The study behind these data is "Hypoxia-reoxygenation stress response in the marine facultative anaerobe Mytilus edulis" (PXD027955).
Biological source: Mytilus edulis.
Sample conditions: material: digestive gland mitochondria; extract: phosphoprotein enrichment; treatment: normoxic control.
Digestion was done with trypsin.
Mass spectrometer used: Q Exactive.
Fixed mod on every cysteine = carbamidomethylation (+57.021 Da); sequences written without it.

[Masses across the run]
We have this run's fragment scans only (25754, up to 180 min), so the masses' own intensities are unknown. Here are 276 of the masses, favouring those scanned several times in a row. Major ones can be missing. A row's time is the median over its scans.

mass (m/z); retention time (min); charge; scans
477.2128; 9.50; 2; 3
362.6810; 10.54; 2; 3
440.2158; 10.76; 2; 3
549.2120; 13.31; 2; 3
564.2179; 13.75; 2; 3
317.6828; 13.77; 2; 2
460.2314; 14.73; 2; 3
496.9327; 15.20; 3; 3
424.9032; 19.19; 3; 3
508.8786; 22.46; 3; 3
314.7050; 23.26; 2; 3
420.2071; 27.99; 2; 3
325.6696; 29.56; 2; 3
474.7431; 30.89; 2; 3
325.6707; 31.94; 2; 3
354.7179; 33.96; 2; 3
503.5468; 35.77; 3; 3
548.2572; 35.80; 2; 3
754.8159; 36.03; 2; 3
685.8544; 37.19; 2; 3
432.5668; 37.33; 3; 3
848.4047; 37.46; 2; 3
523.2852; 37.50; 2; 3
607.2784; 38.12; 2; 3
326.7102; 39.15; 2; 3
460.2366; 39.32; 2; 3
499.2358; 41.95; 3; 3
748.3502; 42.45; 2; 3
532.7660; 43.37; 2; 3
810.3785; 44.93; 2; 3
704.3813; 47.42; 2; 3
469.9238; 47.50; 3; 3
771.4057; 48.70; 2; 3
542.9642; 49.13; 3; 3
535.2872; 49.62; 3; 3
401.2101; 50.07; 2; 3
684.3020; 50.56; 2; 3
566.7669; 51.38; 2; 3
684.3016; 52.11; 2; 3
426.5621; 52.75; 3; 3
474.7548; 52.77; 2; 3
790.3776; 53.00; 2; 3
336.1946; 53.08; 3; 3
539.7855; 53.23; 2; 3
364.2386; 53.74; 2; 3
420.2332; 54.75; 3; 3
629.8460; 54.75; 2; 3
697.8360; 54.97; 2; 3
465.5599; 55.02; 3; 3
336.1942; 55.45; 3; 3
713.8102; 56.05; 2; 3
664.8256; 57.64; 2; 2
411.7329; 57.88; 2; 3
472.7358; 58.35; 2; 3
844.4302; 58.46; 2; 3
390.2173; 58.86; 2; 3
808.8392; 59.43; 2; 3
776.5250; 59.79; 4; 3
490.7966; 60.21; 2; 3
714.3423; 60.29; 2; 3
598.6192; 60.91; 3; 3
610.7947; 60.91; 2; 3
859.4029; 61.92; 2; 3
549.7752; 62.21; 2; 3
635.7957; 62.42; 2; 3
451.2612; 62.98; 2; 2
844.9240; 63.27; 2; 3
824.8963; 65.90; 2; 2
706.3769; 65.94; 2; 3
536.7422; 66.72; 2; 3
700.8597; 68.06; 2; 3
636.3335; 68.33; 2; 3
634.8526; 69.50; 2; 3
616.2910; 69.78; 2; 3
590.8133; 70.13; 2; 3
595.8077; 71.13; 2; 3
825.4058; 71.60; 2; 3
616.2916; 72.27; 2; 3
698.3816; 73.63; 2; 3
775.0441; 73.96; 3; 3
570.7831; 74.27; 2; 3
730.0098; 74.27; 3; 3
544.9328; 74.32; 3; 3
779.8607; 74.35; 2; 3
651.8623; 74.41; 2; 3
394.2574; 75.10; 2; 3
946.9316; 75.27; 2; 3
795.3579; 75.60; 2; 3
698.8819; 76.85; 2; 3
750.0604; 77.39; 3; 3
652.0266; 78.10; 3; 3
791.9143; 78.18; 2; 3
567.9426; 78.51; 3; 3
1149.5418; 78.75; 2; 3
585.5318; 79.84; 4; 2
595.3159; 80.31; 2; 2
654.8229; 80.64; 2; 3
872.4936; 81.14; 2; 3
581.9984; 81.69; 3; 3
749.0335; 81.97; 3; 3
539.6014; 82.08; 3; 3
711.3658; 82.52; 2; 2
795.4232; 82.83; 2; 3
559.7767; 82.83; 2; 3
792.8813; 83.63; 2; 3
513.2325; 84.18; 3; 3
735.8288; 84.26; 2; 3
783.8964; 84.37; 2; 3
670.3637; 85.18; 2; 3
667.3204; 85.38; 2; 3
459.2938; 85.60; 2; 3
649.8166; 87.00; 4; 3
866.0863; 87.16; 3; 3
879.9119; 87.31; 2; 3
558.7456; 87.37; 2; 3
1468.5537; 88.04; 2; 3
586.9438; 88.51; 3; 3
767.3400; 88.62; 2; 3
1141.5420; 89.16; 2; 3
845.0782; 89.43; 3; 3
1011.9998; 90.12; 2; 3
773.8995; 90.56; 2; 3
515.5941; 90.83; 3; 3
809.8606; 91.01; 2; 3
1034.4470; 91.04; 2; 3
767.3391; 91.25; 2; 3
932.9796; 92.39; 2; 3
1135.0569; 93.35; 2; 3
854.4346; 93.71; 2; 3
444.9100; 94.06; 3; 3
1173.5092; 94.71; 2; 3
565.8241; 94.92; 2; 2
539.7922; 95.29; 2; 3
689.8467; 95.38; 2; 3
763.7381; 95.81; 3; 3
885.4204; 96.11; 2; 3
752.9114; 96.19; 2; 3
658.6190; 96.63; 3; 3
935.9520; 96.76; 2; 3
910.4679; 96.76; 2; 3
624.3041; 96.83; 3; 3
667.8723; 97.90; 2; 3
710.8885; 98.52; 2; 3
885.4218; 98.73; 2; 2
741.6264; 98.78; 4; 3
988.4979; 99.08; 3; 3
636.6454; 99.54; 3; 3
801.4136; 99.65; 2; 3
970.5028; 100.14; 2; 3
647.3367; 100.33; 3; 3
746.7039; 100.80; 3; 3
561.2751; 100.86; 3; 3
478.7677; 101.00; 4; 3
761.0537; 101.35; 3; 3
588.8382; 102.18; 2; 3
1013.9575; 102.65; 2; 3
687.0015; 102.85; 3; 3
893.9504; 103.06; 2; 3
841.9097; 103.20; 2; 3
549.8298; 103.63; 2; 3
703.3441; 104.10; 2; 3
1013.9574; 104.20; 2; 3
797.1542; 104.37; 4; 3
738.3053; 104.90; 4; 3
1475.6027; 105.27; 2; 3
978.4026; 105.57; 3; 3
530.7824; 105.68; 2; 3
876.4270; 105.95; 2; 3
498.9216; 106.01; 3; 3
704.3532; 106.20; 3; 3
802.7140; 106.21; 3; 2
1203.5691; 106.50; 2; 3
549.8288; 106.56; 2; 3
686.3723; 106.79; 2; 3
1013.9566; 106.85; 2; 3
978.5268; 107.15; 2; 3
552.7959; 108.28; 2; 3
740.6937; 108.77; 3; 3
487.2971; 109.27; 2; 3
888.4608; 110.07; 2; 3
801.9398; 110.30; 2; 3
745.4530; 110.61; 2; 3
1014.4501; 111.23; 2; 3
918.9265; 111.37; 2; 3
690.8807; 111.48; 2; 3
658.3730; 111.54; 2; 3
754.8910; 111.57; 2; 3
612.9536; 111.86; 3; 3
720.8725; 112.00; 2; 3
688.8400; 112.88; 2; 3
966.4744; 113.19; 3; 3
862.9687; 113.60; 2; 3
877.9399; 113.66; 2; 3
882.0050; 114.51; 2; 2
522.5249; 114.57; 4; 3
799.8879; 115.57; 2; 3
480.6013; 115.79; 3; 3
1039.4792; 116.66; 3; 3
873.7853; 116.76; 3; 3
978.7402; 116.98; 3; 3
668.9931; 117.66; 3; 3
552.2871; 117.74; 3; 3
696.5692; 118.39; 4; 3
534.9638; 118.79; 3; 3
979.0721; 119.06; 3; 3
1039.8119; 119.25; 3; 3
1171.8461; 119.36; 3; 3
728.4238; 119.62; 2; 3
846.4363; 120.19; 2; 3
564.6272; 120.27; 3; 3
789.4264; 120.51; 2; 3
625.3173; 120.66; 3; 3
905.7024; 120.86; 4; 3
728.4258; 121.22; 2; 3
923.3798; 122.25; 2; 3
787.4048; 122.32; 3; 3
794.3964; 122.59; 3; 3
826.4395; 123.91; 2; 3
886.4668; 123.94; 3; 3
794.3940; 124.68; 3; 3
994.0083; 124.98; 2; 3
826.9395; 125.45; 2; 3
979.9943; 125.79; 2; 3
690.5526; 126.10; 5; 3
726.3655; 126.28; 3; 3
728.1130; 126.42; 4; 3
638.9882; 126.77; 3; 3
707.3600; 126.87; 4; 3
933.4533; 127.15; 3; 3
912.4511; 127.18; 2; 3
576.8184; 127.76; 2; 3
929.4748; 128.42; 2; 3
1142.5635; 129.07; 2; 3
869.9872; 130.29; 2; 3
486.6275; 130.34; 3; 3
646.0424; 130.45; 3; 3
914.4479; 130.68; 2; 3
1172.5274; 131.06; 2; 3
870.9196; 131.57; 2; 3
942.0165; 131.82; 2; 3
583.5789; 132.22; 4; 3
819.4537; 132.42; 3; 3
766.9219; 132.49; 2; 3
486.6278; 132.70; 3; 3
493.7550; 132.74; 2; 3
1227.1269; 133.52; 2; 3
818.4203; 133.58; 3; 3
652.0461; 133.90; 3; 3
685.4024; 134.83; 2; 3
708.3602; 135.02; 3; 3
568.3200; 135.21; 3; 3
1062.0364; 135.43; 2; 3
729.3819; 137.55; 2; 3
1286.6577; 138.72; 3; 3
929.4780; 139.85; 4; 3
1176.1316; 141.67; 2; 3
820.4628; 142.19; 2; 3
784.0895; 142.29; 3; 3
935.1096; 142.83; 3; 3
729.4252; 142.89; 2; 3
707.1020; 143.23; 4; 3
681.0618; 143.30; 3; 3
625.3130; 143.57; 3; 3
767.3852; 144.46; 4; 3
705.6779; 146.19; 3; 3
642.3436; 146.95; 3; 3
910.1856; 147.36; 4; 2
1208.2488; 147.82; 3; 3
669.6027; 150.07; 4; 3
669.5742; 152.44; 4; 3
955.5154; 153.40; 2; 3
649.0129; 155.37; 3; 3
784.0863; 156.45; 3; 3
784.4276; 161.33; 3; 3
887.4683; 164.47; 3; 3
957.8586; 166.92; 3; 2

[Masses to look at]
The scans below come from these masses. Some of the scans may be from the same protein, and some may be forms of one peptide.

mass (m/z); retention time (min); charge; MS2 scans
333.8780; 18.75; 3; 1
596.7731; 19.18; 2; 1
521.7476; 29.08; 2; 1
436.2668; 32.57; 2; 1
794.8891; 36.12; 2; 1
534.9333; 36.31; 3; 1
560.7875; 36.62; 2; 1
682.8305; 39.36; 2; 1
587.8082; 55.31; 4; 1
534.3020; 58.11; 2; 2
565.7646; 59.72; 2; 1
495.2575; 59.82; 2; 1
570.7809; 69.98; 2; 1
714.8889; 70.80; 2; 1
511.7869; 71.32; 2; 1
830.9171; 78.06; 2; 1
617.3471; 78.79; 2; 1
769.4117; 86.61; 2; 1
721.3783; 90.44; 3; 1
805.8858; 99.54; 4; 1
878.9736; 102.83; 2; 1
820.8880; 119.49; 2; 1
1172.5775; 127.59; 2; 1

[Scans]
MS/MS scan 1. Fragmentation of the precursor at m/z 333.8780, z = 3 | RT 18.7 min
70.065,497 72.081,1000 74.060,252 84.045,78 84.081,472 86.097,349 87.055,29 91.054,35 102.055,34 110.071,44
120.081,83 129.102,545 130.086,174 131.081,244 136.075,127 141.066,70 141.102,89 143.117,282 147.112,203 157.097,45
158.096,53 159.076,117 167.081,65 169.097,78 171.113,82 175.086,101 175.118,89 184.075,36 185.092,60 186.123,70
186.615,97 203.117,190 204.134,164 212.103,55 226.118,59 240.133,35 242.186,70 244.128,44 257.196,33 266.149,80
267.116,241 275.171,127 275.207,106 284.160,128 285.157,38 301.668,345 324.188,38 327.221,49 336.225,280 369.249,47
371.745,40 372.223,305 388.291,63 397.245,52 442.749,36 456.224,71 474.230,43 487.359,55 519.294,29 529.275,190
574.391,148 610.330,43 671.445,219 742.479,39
Proposed sequence: VASAPSVIKK, 0.99
From: 60S ribosomal protein L7a (MEDL_62980, A0A8S3V1V0)
Peak identities: 72.081 (imm V); 129.102 (y1-H2O); 70.065 (imm P); 84.081 (imm K-NH3); 86.097 (imm L/I); 143.117 (a2); 336.225 (y6²⁺); 74.060 (y1²⁺); 131.081 (int. AS-CO); 671.445 (y6); 147.112 (y1); 130.086 (y1-NH3); 574.391 (y5); 284.160 (int. PSV); 159.076 (int. AS); 275.207 (y2); 141.102 (int. AP-CO); 171.113 (b2); 266.149 (int. PSV-H2O); 169.097 (int. AP); 242.186 (int. IK); 141.066 (int. AS-H2O); 167.081 (int. PS-H2O); 388.291 (y3); 185.092 (int. PS); 487.359 (y4); 397.245 (int. PSVI); 327.221 (y6-H2O²⁺); 157.097 (int. PS-CO); 371.745 (y7²⁺); 742.479 (y7); 240.133 (b3-H2O); 257.196 (y2-H2O)

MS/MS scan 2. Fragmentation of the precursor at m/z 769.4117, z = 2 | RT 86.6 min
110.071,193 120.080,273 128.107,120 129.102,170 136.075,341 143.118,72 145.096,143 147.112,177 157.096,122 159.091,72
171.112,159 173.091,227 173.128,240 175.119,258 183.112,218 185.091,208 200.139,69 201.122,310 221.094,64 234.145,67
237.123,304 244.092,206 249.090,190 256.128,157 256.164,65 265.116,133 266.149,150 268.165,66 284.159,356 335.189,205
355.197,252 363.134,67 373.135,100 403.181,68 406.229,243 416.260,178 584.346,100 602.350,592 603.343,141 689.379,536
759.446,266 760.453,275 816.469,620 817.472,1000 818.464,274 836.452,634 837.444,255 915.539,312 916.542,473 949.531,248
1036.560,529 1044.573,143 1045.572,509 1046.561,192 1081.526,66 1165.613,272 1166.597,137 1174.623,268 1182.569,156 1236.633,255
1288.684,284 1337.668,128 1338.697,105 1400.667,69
Proposed sequence: VTTAESLFSPVATSK, 0.99
From: Peroxisomal ATPase PEX1 (MEDL_33243, A0A8S3SNT2)
Peak identities: 836.452 (y8); 602.350 (y6); 689.379 (y7); 1036.560 (y10); 284.159 (b3-H2O); 201.122 (b2); 120.080 (imm F); 1165.613 (y11); 1236.633 (y12); 355.197 (b4-H2O); 949.531 (y9); 406.229 (y4); 173.128 (a2); 183.112 (b2-H2O); 335.189 (y3); 147.112 (y1); 129.102 (y1-H2O); 1337.668 (y13); 584.346 (y6-H2O); 403.181 (int. TTAE); 234.145 (y2); 268.165 (int. PVA)
Apparently also in the isolation window: M(ox)TNEEVGPFVAGLR, 2+, precursor 768.38. Ions: 175.119 (y1); 249.090 (b2); 363.134 (b3); 416.260 (y4); 759.446 (y7); 816.469 (y8); 915.539 (y9); 1044.573 (y10)

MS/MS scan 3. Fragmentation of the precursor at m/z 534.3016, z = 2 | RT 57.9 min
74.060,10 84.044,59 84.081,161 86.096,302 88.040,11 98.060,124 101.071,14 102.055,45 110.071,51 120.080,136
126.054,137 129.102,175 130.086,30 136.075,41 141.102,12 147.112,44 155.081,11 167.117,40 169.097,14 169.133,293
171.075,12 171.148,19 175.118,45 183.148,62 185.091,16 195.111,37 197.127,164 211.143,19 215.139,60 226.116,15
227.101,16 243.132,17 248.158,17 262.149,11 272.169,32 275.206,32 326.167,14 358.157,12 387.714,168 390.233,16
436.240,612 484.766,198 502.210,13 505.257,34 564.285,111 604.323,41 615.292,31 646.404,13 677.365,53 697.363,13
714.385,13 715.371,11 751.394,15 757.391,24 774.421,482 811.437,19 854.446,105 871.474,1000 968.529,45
Proposed sequence: VPPPINQFR, 0.99
From: 60S ribosomal protein L7a (MEDL_62980, A0A8S3V1V0)
Peak identities: 871.474 (y7); 436.240 (y7²⁺); 774.421 (y6); 86.096 (imm L/I); 169.133 (a2); 484.766 (y8²⁺); 387.714 (y6²⁺); 197.127 (b2); 120.080 (imm F); 564.285 (y4); 854.446 (y7-NH3); 183.148 (int. PI-CO); 84.044 (imm Q-NH3); 677.365 (y5); 175.118 (y1); 968.529 (y8); 167.117 (int. PP-CO); 195.111 (int. PP); 757.391 (y6-NH3); 211.143 (int. PI); 101.071 (imm Q); 697.363 (int. PPINQF)

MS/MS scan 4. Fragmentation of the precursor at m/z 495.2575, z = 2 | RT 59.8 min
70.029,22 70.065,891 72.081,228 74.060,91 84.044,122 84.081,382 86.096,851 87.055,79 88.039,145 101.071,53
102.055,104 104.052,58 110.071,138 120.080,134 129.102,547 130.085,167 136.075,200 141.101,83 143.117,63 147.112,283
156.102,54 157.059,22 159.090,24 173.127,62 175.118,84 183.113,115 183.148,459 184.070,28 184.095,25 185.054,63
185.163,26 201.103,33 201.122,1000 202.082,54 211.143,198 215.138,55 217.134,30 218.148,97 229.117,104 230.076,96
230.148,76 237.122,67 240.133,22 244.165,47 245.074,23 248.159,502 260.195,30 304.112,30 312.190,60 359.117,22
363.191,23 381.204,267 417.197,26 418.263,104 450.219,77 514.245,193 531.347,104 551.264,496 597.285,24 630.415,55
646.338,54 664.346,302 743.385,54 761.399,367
Proposed sequence: DLPLTSDTK, 0.90
From: Lon protease homolog, mitochondrial (MEDL_3219, A0A8S3PXH2)
Peak identities: 201.122 (a2); 70.065 (imm P); 86.096 (imm L/I); 129.102 (y1-H2O); 248.159 (y2); 551.264 (y5); 183.148 (int. LP-CO); 84.081 (imm K-NH3); 761.399 (y7); 664.346 (y6); 147.112 (y1); 381.204 (y7²⁺); 211.143 (int. LP); 514.245 (int. PLTSD); 130.085 (y1-NH3); 88.039 (a1); 229.117 (b2); 74.060 (imm T); 450.219 (y4); 230.148 (y2-H2O); 312.190 (int. PLT); 215.138 (int. LT); 743.385 (y7-H2O); 646.338 (y6-H2O); 304.112 (int. TSD); 417.197 (int. LTSD)

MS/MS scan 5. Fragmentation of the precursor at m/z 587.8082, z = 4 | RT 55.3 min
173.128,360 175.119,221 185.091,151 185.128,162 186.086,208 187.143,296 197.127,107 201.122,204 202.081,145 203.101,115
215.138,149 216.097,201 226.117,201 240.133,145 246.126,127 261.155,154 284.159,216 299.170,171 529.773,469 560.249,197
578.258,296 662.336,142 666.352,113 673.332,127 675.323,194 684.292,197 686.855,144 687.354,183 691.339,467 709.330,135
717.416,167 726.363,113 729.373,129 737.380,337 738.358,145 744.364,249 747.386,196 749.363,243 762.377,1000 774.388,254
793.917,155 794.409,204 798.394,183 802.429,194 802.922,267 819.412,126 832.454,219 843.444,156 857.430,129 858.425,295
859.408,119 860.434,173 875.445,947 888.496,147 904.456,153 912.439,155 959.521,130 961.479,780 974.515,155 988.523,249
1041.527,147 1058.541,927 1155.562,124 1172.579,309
Proposed sequence: KTCTSLAITTVNPEDKSQLNK, 0.99
From: 60S ribosomal protein L7a (MEDL_62980, A0A8S3V1V0)
Peak identities: 762.377 (b7); 1058.541 (y9); 961.479 (y8); 529.773 (y9²⁺); 691.339 (b6); 173.128 (int. SL-CO); 737.380 (y13²⁺); 1172.579 (y10); 578.258 (b5); 187.143 (int. IT-CO); 858.425 (b8-NH3); 744.364 (b7-H2O); 832.454 (y7); 201.122 (int. SL); 216.097 (int. SQ); 560.249 (b5-H2O); 687.354 (y12²⁺ M+1); 717.416 (y6); 185.128 (int. LA); 793.917 (y14²⁺); 261.155 (y2); 185.091 (int. TT-H2O); 215.138 (int. IT); 1041.527 (y9-NH3); 686.855 (y12²⁺); 673.332 (b6-H2O); 1155.562 (y10-NH3); 203.101 (int. TT); 197.127 (int. IT-H2O)

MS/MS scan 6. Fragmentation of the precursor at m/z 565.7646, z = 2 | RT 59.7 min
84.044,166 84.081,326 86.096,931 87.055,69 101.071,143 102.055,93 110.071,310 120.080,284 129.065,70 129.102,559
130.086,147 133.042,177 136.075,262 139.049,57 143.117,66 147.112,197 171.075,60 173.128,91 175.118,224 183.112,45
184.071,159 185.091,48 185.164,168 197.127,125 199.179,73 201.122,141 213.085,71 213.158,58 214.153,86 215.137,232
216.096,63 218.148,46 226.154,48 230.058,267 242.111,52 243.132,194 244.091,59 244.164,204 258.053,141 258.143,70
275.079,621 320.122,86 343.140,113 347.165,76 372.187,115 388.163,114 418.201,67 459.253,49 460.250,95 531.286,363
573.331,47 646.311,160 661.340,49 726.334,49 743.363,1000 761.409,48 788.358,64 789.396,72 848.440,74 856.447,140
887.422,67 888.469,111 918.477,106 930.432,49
Proposed sequence: CNLPDLNER, 0.99
From: Peroxisomal ATPase PEX1 (MEDL_33243, A0A8S3SNT2)
Peak identities: 743.363 (y6); 86.096 (imm L/I); 275.079 (b2); 531.286 (y4); 175.118 (y1); 133.042 (a1); 84.044 (imm E-H2O); 646.311 (y5); 258.053 (b2-NH3); 856.447 (y7); 372.187 (y6²⁺); 388.163 (b3); 102.055 (imm E); 87.055 (imm N); 418.201 (y3); 726.334 (y6-NH3)

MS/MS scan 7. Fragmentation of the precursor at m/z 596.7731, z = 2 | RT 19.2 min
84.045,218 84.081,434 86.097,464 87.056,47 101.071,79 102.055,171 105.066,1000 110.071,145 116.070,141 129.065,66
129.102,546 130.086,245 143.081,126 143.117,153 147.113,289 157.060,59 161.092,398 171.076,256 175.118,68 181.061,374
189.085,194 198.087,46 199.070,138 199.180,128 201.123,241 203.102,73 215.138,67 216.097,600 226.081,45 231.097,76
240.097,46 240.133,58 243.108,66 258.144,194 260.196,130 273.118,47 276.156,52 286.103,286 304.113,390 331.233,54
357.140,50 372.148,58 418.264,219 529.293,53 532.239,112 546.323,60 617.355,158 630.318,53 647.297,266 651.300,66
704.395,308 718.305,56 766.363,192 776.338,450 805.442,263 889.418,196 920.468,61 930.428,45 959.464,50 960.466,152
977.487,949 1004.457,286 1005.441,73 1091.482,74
Proposed sequence: TSDIENQEEK, 0.99
From: Protein FAM114A2 (MEDL_60450, A0A8S3V165)
Peak identities: 129.102 (y1-H2O); 86.097 (imm L/I); 776.338 (y6); 84.081 (imm K-NH3); 161.092 (a2); 304.113 (b3); 147.113 (y1); 1004.457 (y8); 286.103 (b3-H2O); 647.297 (y5); 171.076 (b2-H2O); 130.086 (y1-NH3); 84.045 (imm E-H2O); 889.418 (y7); 189.085 (b2); 258.144 (y2-H2O); 102.055 (imm E); 101.071 (imm Q); 1091.482 (y9); 372.148 (int. ENQ); 276.156 (y2); 87.056 (imm N)

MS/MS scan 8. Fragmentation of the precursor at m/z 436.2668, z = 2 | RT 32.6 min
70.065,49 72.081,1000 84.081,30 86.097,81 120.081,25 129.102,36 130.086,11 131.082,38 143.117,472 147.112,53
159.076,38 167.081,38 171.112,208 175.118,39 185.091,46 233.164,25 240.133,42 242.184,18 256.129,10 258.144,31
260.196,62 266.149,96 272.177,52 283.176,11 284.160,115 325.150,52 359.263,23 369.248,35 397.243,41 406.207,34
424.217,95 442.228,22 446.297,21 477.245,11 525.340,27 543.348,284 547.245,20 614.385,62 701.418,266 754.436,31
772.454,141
Compared with scan 1, the neutral mass is about 128.09 Da lighter. The peaks in common include scan 1's b2 and y1. Shifted by that mass, divided by the ion's charge: that scan's y3 to 260.196 (y2 here), y4 to 359.263 (y3 here), y5 to 446.297 (y4 here), y6 to 543.348 (y5 here), y6²⁺ to 272.177 (y5²⁺ here).
Proposed sequence: VASAPSVIK, 0.99
From: 60S ribosomal protein L7a (MEDL_62980, A0A8S3V1V0)
Peak identities: 72.081 (imm V); 143.117 (a2); 543.348 (y5); 701.418 (y7); 171.112 (b2); 772.454 (y8); 284.160 (int. PSV); 266.149 (int. PSV-H2O); 86.097 (imm L/I); 614.385 (y6); 260.196 (y2); 147.112 (y1); 272.177 (y5²⁺); 70.065 (imm P); 185.091 (int. PS); 240.133 (b3-H2O); 397.243 (int. PSVI); 159.076 (int. AS); 131.082 (int. AS-CO); 167.081 (int. PS-H2O); 129.102 (y1-H2O); 754.436 (y8-H2O); 258.144 (b3); 84.081 (imm K-NH3); 525.340 (y5-H2O); 359.263 (y3); 446.297 (y4); 242.184 (y2-H2O); 130.086 (y1-NH3); 256.129 (int. SAP)

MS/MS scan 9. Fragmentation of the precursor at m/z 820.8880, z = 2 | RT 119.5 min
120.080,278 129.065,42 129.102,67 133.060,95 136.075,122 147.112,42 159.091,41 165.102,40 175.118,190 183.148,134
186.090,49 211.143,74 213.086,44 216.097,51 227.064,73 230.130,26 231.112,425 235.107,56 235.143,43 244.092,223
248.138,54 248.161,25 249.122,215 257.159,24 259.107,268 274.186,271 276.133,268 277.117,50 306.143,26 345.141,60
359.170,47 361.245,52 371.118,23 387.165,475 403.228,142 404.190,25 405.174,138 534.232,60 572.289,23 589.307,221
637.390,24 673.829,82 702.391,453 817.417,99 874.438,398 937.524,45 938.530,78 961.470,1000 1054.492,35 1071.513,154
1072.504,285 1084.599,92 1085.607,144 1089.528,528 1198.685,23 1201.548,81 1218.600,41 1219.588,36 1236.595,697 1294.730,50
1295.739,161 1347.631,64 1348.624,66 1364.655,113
Proposed sequence: EFQFQSGDLWEVR, 0.99
From: Calponin-homology (CH) domain-containing protein (MEDL_63466, A0A8S3VAN8)
Peak identities: 961.470 (y8); 1236.595 (y10); 1089.528 (y9); 387.165 (b3-H2O); 702.391 (y5); 874.438 (y7); 1072.504 (y9-NH3); 120.080 (imm F); 274.186 (y2); 259.107 (b2-H2O); 276.133 (int. FQ); 589.307 (y4); 249.122 (a2); 175.118 (y1); 1071.513 (y9-H2O); 403.228 (y3); 405.174 (b3); 1364.655 (y11); 817.417 (y6); 673.829 (y11-H2O²⁺); 1348.624 (y11-NH3 M+1); 1347.631 (y11-NH3); 534.232 (b4-H2O); 248.138 (int. FQ-CO); 216.097 (int. QS); 277.117 (b2); 159.091 (imm W); 404.190 (int. QFQ); 257.159 (y2-NH3)

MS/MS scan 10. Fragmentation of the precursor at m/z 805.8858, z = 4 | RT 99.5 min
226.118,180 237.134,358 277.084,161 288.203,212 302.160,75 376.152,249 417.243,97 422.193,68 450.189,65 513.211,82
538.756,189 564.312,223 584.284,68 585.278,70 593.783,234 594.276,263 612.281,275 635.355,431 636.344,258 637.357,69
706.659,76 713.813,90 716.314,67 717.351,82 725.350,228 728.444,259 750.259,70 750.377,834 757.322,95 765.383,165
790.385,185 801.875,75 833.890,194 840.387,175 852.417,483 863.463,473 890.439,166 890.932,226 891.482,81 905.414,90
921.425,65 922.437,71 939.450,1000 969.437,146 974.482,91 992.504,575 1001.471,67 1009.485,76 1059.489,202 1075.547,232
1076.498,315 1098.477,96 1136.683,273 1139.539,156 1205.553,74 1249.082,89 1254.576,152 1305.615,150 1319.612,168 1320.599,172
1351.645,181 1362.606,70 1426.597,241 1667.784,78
Proposed sequence: HVM(ox)EVIDEETNKLSFLDQHSSEFNVTR, 0.99
From: Lon protease homolog, mitochondrial (MEDL_3219, A0A8S3PXH2)
Peak identities: 939.450 (y8); 852.417 (y7); 237.134 (b2); 1076.498 (y9); 612.281 (b5); 594.276 (b5-H2O); 636.344 (y5); 376.152 (int. VM(ox)E); 593.783 (y10-H2O²⁺); 1059.489 (y9-NH3); 833.890 (y14²⁺); 538.756 (y9²⁺); 790.385 (y13²⁺); 840.387 (b7); 1319.612 (y11); 890.439 (y15²⁺); 765.383 (y6); 277.084 (int. M(ox)E); 969.437 (b8); 1098.477 (b9); 513.211 (b4); 922.437 (y8-NH3); 584.284 (a5); 921.425 (y8-H2O)

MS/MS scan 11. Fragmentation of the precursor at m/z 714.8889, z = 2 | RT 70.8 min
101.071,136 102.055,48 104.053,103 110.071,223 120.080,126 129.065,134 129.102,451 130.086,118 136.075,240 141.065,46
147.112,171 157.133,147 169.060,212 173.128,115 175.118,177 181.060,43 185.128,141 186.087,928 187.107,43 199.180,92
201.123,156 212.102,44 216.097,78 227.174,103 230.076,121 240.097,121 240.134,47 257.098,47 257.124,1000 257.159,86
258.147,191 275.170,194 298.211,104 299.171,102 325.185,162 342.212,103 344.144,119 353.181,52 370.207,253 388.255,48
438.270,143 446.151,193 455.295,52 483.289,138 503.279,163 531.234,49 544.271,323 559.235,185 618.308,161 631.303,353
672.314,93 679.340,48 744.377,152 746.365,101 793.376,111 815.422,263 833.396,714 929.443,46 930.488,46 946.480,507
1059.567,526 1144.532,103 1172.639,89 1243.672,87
Proposed sequence: GQAILISQDDIQK, 0.99
From: Peroxisomal ATPase PEX1 (MEDL_33243, A0A8S3SNT2)
Peak identities: 257.124 (b3); 186.087 (b2); 833.396 (y7); 1059.567 (y9); 946.480 (y8); 129.102 (y1-H2O); 370.207 (b4); 169.060 (b2-NH3); 275.170 (y2); 446.151 (int. SQDD); 258.147 (y2-NH3); 147.112 (y1); 503.279 (y4); 618.308 (y5); 201.123 (int. IS); 157.133 (int. AI-CO); 185.128 (int. AI); 483.289 (b5); 101.071 (imm Q); 240.097 (b3-NH3); 344.144 (int. DDI); 130.086 (y1-NH3); 173.128 (int. IS-CO); 298.211 (int. AIL); 342.212 (a4); 227.174 (int. IL); 746.365 (y6); 199.180 (int. IL-CO); 1172.639 (y10); 1243.672 (y11); 257.159 (y2-H2O); 216.097 (int. SQ); 353.181 (b4-NH3); 455.295 (a5); 388.255 (y3); 929.443 (y8-NH3)

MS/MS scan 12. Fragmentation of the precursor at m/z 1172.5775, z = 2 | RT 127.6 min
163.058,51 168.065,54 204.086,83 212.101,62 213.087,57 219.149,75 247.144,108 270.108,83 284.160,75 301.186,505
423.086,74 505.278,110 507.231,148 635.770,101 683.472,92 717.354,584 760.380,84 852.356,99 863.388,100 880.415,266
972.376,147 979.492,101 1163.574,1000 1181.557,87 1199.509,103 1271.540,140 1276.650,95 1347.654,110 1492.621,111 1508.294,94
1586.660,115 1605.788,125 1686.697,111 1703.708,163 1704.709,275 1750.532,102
Proposed sequence: FVAGDISTNYLPSVYPDGFPGK, 0.90
From: propionyl-CoA carboxylase (MEDL_16822, A0A8S3R5Q7)
Peak identities: 1163.574 (y11); 717.354 (y7); 301.186 (y3); 880.415 (y8); 1347.654 (b13-H2O); 505.278 (y5); 247.144 (b2); 979.492 (y9); 863.388 (y8-NH3); 1276.650 (y12); 270.108 (int. PDG); 219.149 (a2); 284.160 (y3-NH3); 213.087 (int. PD)

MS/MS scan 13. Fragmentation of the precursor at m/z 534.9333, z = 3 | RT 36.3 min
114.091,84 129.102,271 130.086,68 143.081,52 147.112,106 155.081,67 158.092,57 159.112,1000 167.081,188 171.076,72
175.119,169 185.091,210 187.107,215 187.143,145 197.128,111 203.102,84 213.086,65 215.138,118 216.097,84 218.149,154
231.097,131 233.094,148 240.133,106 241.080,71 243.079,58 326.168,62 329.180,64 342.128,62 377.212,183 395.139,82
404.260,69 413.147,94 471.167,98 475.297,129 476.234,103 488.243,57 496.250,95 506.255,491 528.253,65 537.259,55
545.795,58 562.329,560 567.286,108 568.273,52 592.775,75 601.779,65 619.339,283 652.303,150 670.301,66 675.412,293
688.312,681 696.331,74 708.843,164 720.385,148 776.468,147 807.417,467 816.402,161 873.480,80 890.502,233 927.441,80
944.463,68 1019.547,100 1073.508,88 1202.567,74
Proposed sequence: none found

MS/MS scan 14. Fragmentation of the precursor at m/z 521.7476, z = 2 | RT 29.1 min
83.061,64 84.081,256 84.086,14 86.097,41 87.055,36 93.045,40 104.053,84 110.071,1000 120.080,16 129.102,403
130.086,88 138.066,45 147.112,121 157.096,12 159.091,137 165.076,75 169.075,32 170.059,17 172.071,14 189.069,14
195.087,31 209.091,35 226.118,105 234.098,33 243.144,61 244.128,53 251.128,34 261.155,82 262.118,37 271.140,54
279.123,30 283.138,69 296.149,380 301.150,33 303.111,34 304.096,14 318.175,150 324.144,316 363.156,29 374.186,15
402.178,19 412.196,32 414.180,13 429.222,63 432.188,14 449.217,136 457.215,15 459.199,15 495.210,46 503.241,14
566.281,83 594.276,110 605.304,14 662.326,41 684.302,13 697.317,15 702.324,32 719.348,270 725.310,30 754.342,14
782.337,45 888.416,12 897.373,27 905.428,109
Proposed sequence: HWGGGVMGNK, 0.99
From: 60S ribosomal protein L7a (MEDL_62980, A0A8S3V1V0)
Peak identities: 110.071 (imm H); 129.102 (y1-H2O); 296.149 (a2); 324.144 (b2); 719.348 (y8); 84.081 (imm K-NH3); 318.175 (y3); 159.091 (imm W); 449.217 (y4); 147.112 (y1); 594.276 (b6); 905.428 (y9); 130.086 (y1-NH3); 104.053 (imm M); 566.281 (a6); 261.155 (y2); 243.144 (y2-H2O); 271.140 (int. GGGV); 244.128 (y2-NH3); 495.210 (b5); 782.337 (b8); 662.326 (y7); 87.055 (imm N); 303.111 (int. MGN); 301.150 (y3-NH3); 702.324 (y8-NH3); 725.310 (b7); 402.178 (int. VMGN); 697.317 (a7); 432.188 (y4-NH3); 172.071 (int. GN); 189.069 (int. MG); 754.342 (a8); 605.304 (y6); 157.096 (int. GV)

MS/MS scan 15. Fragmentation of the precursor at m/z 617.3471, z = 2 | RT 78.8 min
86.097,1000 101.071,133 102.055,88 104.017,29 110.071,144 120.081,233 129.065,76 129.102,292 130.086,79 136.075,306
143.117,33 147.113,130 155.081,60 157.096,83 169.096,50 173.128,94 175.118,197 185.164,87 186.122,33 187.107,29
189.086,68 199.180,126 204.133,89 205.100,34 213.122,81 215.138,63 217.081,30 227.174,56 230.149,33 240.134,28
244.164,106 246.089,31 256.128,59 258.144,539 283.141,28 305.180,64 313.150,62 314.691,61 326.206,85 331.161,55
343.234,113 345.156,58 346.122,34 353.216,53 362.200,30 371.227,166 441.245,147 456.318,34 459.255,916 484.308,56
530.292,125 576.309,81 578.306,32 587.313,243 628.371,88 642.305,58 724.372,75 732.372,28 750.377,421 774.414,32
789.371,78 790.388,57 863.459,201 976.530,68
Proposed sequence: SGLLLYGAPGTGK, 0.99
From: Peroxisomal ATPase PEX1 (MEDL_33243, A0A8S3SNT2)
Peak identities: 86.097 (imm L/I); 459.255 (y5); 258.144 (b3); 750.377 (y8); 136.075 (imm Y); 129.102 (y1-H2O); 587.313 (y7); 863.459 (y9); 371.227 (b4); 441.245 (y5-H2O); 101.071 (int. GA-CO); 147.113 (y1); 199.180 (int. LL-CO); 530.292 (y6); 343.234 (a4); 204.133 (y2); 130.086 (y1-NH3); 129.065 (int. GA); 305.180 (y3); 313.150 (int. PGTG); 155.081 (int. PG); 256.128 (int. PGT); 227.174 (int. LL); 484.308 (b5); 353.216 (b4-H2O); 169.096 (int. AP); 456.318 (a5); 230.149 (a3); 186.122 (y2-H2O); 362.200 (y4); 187.107 (y2-NH3); 283.141 (int. GAPG); 732.372 (y8-H2O); 240.134 (b3-H2O)

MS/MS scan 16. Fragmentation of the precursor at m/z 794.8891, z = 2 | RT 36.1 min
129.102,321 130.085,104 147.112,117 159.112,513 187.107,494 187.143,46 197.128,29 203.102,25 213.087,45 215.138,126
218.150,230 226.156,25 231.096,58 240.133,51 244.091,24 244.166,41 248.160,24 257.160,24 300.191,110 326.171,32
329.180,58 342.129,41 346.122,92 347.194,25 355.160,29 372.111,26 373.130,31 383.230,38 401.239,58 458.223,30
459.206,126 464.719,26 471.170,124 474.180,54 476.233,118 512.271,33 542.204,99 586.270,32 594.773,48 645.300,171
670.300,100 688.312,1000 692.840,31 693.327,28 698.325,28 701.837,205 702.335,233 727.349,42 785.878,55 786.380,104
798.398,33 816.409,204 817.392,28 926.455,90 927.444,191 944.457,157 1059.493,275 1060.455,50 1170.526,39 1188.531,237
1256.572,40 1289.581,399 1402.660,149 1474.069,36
Proposed sequence: SVLTEDQKPDEEAK, 0.99
From: Lon protease homolog, mitochondrial (MEDL_3219, A0A8S3PXH2)
Peak identities: 688.312 (y6); 159.112 (a2); 187.107 (b2); 1289.581 (y11); 129.102 (y1-H2O); 1059.493 (y9); 1188.531 (y10); 702.335 (y12²⁺ M+1); 218.150 (y2); 701.837 (y12²⁺); 816.409 (y7); 927.444 (y8-NH3); 944.457 (y8); 1402.660 (y12); 215.138 (int. LT); 459.206 (y4-NH3); 471.170 (int. PDEE); 476.233 (y4); 147.112 (y1); 300.191 (b3); 786.380 (parent-NH3²⁺); 130.085 (y1-NH3); 670.300 (y6-H2O); 542.204 (int. PDEEA); 346.122 (int. TED); 926.455 (y8-H2O); 231.096 (int. TE); 329.180 (y3-H2O); 401.239 (b4); 785.878 (parent-H2O²⁺); 474.180 (int. TEDQ); 594.773 (y10²⁺); 187.143 (int. LT-CO); 213.087 (int. PD); 342.129 (int. PDE); 1170.526 (y10-H2O); 383.230 (b4-H2O); 798.398 (y7-H2O); 512.271 (b5-H2O); 458.223 (y4-H2O); 197.128 (int. LT-H2O); 693.327 (y12-NH3²⁺); 347.194 (y3); 203.102 (int. TE-CO); 226.156 (int. KP); 244.091 (int. DQ); 257.160 (int. QK)

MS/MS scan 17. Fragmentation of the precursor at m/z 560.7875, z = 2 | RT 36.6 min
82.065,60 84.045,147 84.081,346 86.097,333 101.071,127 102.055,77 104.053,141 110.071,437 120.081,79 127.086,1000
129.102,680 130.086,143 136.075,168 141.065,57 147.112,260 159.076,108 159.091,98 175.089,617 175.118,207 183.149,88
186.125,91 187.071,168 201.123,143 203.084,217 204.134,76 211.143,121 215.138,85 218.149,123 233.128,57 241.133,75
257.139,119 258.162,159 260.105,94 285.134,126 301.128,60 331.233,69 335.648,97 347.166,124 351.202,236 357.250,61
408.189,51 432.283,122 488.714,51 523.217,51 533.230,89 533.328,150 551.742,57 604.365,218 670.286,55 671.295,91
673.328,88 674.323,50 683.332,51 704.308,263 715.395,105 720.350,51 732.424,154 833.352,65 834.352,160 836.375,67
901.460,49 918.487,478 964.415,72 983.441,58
Proposed sequence: AMGEQATTLAK, 0.99
From: propionyl-CoA carboxylase (MEDL_16822, A0A8S3R5Q7)
Peak identities: 129.102 (y1-H2O); 175.089 (a2); 918.487 (y9); 84.081 (imm K-NH3); 86.097 (imm L/I); 147.112 (y1); 604.365 (y6); 203.084 (b2); 258.162 (y5-H2O²⁺); 732.424 (y7); 533.328 (y5); 84.045 (imm E-H2O); 130.086 (y1-NH3); 201.123 (y2-NH3); 104.053 (imm M); 101.071 (imm Q); 218.149 (y2); 432.283 (y4); 715.395 (y7-NH3); 260.105 (b3); 102.055 (imm E); 331.233 (y3); 901.460 (y9-NH3)

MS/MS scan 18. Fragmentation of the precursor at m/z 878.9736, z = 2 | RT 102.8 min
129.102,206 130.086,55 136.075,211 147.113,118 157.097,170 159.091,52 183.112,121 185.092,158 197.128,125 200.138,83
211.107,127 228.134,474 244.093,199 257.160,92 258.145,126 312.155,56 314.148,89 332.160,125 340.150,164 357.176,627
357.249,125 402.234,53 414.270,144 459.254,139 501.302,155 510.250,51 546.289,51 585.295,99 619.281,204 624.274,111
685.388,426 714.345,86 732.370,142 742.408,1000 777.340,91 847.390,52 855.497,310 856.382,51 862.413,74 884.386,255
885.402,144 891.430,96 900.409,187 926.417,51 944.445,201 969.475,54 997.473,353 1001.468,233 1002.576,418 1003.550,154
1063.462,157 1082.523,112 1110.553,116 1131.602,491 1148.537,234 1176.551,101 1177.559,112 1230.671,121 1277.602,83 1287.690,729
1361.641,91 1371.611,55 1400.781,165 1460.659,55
Proposed sequence: LNEIGVEFIGPSSGPIK, 0.99
From: propionyl-CoA carboxylase (MEDL_16822, A0A8S3R5Q7)
Peak identities: 742.408 (y8); 1287.690 (y13); 357.176 (b3); 1131.602 (y11); 228.134 (b2); 685.388 (y7); 855.497 (y9); 129.102 (y1-H2O); 244.093 (int. NE); 157.097 (int. GV); 1400.781 (y14); 340.150 (b3-NH3); 501.302 (y5); 414.270 (y4); 211.107 (b2-NH3); 357.249 (y3); 1230.671 (y12); 147.113 (y1); 200.138 (a2); 130.086 (y1-NH3); 510.250 (b5-NH3)
Apparently also in the isolation window: SPFM(ox)TLYGEEYFQK, 2+, precursor 878.40. Ions: 185.092 (b2); 332.160 (b3); 714.345 (y5); 900.409 (y7); 1176.551 (y9); 1277.602 (y10)

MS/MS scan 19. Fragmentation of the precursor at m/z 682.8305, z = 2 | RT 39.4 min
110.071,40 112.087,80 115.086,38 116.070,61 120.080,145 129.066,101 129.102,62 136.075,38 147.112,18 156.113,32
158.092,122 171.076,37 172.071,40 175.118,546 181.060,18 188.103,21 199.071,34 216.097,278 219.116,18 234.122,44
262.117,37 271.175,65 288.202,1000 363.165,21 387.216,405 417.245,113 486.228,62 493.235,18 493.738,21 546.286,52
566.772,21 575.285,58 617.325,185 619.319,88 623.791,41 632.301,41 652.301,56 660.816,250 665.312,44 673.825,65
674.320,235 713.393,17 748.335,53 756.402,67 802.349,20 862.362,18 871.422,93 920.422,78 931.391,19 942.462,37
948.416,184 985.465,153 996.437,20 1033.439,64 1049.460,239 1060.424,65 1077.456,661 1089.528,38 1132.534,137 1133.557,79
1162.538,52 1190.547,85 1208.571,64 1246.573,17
Proposed sequence: TNFNDRAEEIR, 0.99
From: 60S ribosomal protein L7a (MEDL_62980, A0A8S3V1V0)
Peak identities: 288.202 (y2); 1077.456 (b9); 175.118 (y1); 387.216 (y6²⁺); 216.097 (b2); 1049.460 (a9); 674.320 (parent-NH3²⁺); 617.325 (y5); 948.416 (b8); 985.465 (y8-NH3); 120.080 (imm F); 1132.534 (y9-NH3); 158.092 (y1-NH3); 417.245 (y3); 871.422 (y7-NH3); 1190.547 (b10); 112.087 (imm R-NH3); 920.422 (a8); 756.402 (y6-NH3); 271.175 (y2-NH3); 673.825 (parent-H2O²⁺); 1060.424 (b9-NH3); 486.228 (int. RAEE); 575.285 (y9²⁺); 748.335 (b6); 546.286 (y4); 1162.538 (a10); 234.122 (int. NF-CO); 632.301 (y10²⁺); 623.791 (y10-NH3²⁺); 262.117 (int. NF); 199.071 (b2-NH3); 566.772 (y9-NH3²⁺); 363.165 (b3); 493.738 (y8-NH3²⁺ M+1); 188.103 (a2); 802.349 (b7-NH3); 931.391 (b8-NH3); 493.235 (y8-NH3²⁺); 1246.573 (y10-NH3)

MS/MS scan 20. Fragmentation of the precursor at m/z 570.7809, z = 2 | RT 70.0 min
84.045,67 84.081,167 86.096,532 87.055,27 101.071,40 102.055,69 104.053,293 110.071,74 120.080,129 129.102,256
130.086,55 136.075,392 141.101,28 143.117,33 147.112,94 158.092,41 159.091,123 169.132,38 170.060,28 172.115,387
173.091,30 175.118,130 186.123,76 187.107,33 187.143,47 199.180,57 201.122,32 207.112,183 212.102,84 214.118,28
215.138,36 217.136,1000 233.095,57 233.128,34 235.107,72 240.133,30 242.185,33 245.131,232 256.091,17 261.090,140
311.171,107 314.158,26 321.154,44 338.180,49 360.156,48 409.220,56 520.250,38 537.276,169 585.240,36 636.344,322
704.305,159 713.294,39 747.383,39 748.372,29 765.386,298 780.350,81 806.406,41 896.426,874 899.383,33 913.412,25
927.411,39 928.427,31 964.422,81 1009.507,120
Proposed sequence: MIMEVQAYR, 0.99
From: Lon protease homolog, mitochondrial (MEDL_3219, A0A8S3PXH2)
Peak identities: 217.136 (a2); 896.426 (y7); 86.096 (imm L/I); 136.075 (imm Y); 636.344 (y5); 765.386 (y6); 104.053 (imm M); 245.131 (b2); 207.112 (int. AY-CO); 537.276 (y4); 261.090 (int. ME); 175.118 (y1); 1009.507 (y8); 235.107 (int. AY); 102.055 (imm E); 84.045 (imm E-H2O); 233.095 (int. ME-CO); 409.220 (y3); 338.180 (y2); 360.156 (int. MEV); 321.154 (y2-NH3); 158.092 (y1-NH3); 101.071 (imm Q); 520.250 (y4-NH3)

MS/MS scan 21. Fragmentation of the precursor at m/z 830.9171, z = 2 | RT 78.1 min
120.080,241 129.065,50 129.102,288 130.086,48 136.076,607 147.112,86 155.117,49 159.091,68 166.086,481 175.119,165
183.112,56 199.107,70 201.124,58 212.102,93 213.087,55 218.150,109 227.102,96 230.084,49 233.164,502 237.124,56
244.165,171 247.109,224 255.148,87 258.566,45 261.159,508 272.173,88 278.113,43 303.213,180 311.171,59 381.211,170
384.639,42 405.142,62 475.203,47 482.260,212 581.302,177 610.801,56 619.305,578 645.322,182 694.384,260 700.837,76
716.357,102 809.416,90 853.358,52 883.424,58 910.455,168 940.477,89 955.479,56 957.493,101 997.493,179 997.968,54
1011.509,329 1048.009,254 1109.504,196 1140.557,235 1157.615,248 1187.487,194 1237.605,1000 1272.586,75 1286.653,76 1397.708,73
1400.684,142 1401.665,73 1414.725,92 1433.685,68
Proposed sequence: VM(ox)QESIQLAYTYAK, 0.99
From: Lon protease homolog, mitochondrial (MEDL_3219, A0A8S3PXH2)
Peak identities: 136.076 (imm Y); 129.102 (y1-H2O); 1157.615 (y10); 247.109 (b2); 482.260 (y4); 645.322 (y5); 381.211 (y3); 218.150 (y2); 716.357 (y6); 957.493 (y8); 1414.725 (y12); 940.477 (y8-NH3); 147.112 (y1); 1286.653 (y11); 1397.708 (y12-NH3); 405.142 (int. M(ox)QE); 311.171 (b3-CH4SO); 201.124 (y2-NH3); 183.112 (b2-CH4SO); 130.086 (y1-NH3)
Apparently also in the isolation window: IFYPETTDIYDRK, 2+, precursor 830.91. Ions: 261.159 (b2); 303.213 (y2); 581.302 (y4); 694.384 (y5); 809.416 (y6); 910.455 (y7); 1011.509 (y8); 1237.605 (y10)

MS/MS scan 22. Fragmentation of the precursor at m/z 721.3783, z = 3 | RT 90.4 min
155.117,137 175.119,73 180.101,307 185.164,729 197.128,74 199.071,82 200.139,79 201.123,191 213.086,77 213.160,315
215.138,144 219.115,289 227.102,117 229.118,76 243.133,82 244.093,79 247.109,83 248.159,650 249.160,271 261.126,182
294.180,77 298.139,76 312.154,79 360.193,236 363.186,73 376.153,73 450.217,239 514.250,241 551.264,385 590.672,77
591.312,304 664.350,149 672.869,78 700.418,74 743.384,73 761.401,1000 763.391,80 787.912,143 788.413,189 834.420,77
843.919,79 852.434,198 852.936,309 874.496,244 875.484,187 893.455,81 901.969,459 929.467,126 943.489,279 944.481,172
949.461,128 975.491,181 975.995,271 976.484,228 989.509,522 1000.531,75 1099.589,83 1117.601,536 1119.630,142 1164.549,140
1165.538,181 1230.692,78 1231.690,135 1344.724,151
Compared with scan 4, this peptide measures about 1172.61 Da heavier. The peaks in common include scan 4's y2, y4, y5, y6 and y7.
Proposed sequence: VLM(ox)VETENIKDLPLTSDTK, 0.99
From: Lon protease homolog, mitochondrial (MEDL_3219, A0A8S3PXH2)
Peak identities: 761.401 (y7); 185.164 (a2); 248.159 (y2); 1117.601 (y10); 989.509 (y9); 901.969 (y16²⁺); 551.264 (y5); 213.160 (b2); 852.936 (y15²⁺ M+1); 219.115 (int. M(ox)V-CO); 943.489 (y17-CH4SO²⁺); 975.995 (y17²⁺ M+1); 514.250 (int. PLTSD); 450.217 (y4); 360.193 (b3); 852.434 (y15²⁺); 201.123 (int. VE-CO); 788.413 (y14²⁺ M+1); 261.126 (int. LM(ox)); 975.491 (y17²⁺); 1344.724 (y12); 664.350 (y6); 215.138 (int. LT); 787.912 (y14²⁺); 247.109 (int. M(ox)V); 1099.589 (y10-H2O); 893.455 (y16-NH3²⁺); 244.093 (int. EN); 843.919 (y15-NH3²⁺); 672.869 (y12²⁺); 1230.692 (y11); 229.118 (int. VE); 197.128 (int. LT-H2O); 743.384 (y7-H2O); 363.186 (y3); 376.153 (int. M(ox)VE)

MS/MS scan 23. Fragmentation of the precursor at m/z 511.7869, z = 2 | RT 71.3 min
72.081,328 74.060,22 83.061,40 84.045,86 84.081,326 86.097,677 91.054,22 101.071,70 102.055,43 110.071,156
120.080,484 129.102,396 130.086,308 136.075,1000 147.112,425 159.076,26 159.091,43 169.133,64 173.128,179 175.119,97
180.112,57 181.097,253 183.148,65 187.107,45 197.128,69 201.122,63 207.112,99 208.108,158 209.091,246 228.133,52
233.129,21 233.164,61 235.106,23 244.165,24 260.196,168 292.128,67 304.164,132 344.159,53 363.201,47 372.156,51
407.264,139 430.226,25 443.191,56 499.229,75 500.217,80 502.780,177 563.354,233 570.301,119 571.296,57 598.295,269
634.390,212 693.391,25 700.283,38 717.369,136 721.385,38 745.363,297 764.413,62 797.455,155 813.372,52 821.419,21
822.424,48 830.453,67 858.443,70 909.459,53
Proposed sequence: QPYAGVFLK, 0.99
From: Lon protease homolog, mitochondrial (MEDL_3219, A0A8S3PXH2)
Peak identities: 136.075 (imm Y); 86.097 (imm L/I); 120.080 (imm F); 147.112 (y1); 129.102 (y1-H2O); 72.081 (imm V); 84.081 (imm K-NH3); 130.086 (y1-NH3); 745.363 (b7-H2O); 598.295 (b6-H2O); 209.091 (b2-NH3); 563.354 (y5); 634.390 (y6); 502.780 (parent-H2O²⁺); 260.196 (y2); 208.108 (b2-H2O); 797.455 (y7); 407.264 (y3); 304.164 (int. GVF); 207.112 (int. YA-CO); 84.045 (imm Q-NH3); 500.217 (b5-NH3); 499.229 (b5-H2O); 101.071 (a1); 858.443 (b8-H2O); 292.128 (int. YAG); 443.191 (b4-NH3); 228.133 (int. AGV); 372.156 (b3-NH3); 235.106 (int. YA)

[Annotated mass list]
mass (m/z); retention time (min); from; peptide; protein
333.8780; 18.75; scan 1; VASAPSVIKK; 60S ribosomal protein L7a (A0A8S3V1V0)
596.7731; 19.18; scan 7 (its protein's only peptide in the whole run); TSDIENQEEK; Protein FAM114A2 (A0A8S3V165) (rests on one peptide)
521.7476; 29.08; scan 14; HWGGGVMGNK; 60S ribosomal protein L7a (A0A8S3V1V0)
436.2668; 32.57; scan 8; VASAPSVIK; 60S ribosomal protein L7a (A0A8S3V1V0)
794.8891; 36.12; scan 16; SVLTEDQKPDEEAK; Lon protease homolog, mitochondrial (A0A8S3PXH2)
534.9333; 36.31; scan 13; unknown; -
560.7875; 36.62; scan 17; AMGEQATTLAK; propionyl-CoA carboxylase (A0A8S3R5Q7)
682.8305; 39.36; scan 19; TNFNDRAEEIR; 60S ribosomal protein L7a (A0A8S3V1V0)
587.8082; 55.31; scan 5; KTCTSLAITTVNPEDKSQLNK; 60S ribosomal protein L7a (A0A8S3V1V0)
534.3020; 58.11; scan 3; VPPPINQFR; 60S ribosomal protein L7a (A0A8S3V1V0)
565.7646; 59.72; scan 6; CNLPDLNER; Peroxisomal ATPase PEX1 (A0A8S3SNT2)
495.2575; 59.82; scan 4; DLPLTSDTK; Lon protease homolog, mitochondrial (A0A8S3PXH2)
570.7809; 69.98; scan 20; MIMEVQAYR; Lon protease homolog, mitochondrial (A0A8S3PXH2)
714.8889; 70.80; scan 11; GQAILISQDDIQK; Peroxisomal ATPase PEX1 (A0A8S3SNT2)
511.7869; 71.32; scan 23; QPYAGVFLK; Lon protease homolog, mitochondrial (A0A8S3PXH2)
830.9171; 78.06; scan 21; VM(ox)QESIQLAYTYAK; Lon protease homolog, mitochondrial (A0A8S3PXH2)
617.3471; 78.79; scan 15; SGLLLYGAPGTGK; Peroxisomal ATPase PEX1 (A0A8S3SNT2)
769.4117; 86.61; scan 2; VTTAESLFSPVATSK; Peroxisomal ATPase PEX1 (A0A8S3SNT2)
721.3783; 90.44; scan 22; VLM(ox)VETENIKDLPLTSDTK; Lon protease homolog, mitochondrial (A0A8S3PXH2)
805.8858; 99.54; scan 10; HVM(ox)EVIDEETNKLSFLDQHSSEFNVTR; Lon protease homolog, mitochondrial (A0A8S3PXH2)
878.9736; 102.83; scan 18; LNEIGVEFIGPSSGPIK; propionyl-CoA carboxylase (A0A8S3R5Q7)
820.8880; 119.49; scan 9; EFQFQSGDLWEVR; Calponin-homology (CH) domain-containing protein (A0A8S3VAN8)
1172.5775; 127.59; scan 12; FVAGDISTNYLPSVYPDGFPGK; propionyl-CoA carboxylase (A0A8S3R5Q7)

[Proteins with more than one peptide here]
- Scans 1, 3, 5, 8, 14 and 19: 6 peptides of 60S ribosomal protein L7a (MEDL_62980, A0A8S3V1V0). These scans cover residues 11-20, 76-84, 197-217, 224-234 and 236-245 of its 266 residues.
- Scans 2, 6, 11 and 15: 4 peptides of Peroxisomal ATPase PEX1 (MEDL_33243, A0A8S3SNT2). These scans cover residues 932-944, 1062-1070 and 1209-1236 of its 1286 residues.
- Scans 4, 10, 16, 20, 21, 22 and 23: 7 peptides of Lon protease homolog, mitochondrial (MEDL_3219, A0A8S3PXH2). These scans cover residues 204-212, 250-258, 264-277, 368-386, 526-552 and 900-913 of its 1042 residues.
- Scans 12, 17 and 18: 3 peptides of propionyl-CoA carboxylase (MEDL_16822, A0A8S3R5Q7). These scans cover residues 109-125, 268-278 and 427-448 of its 617 residues.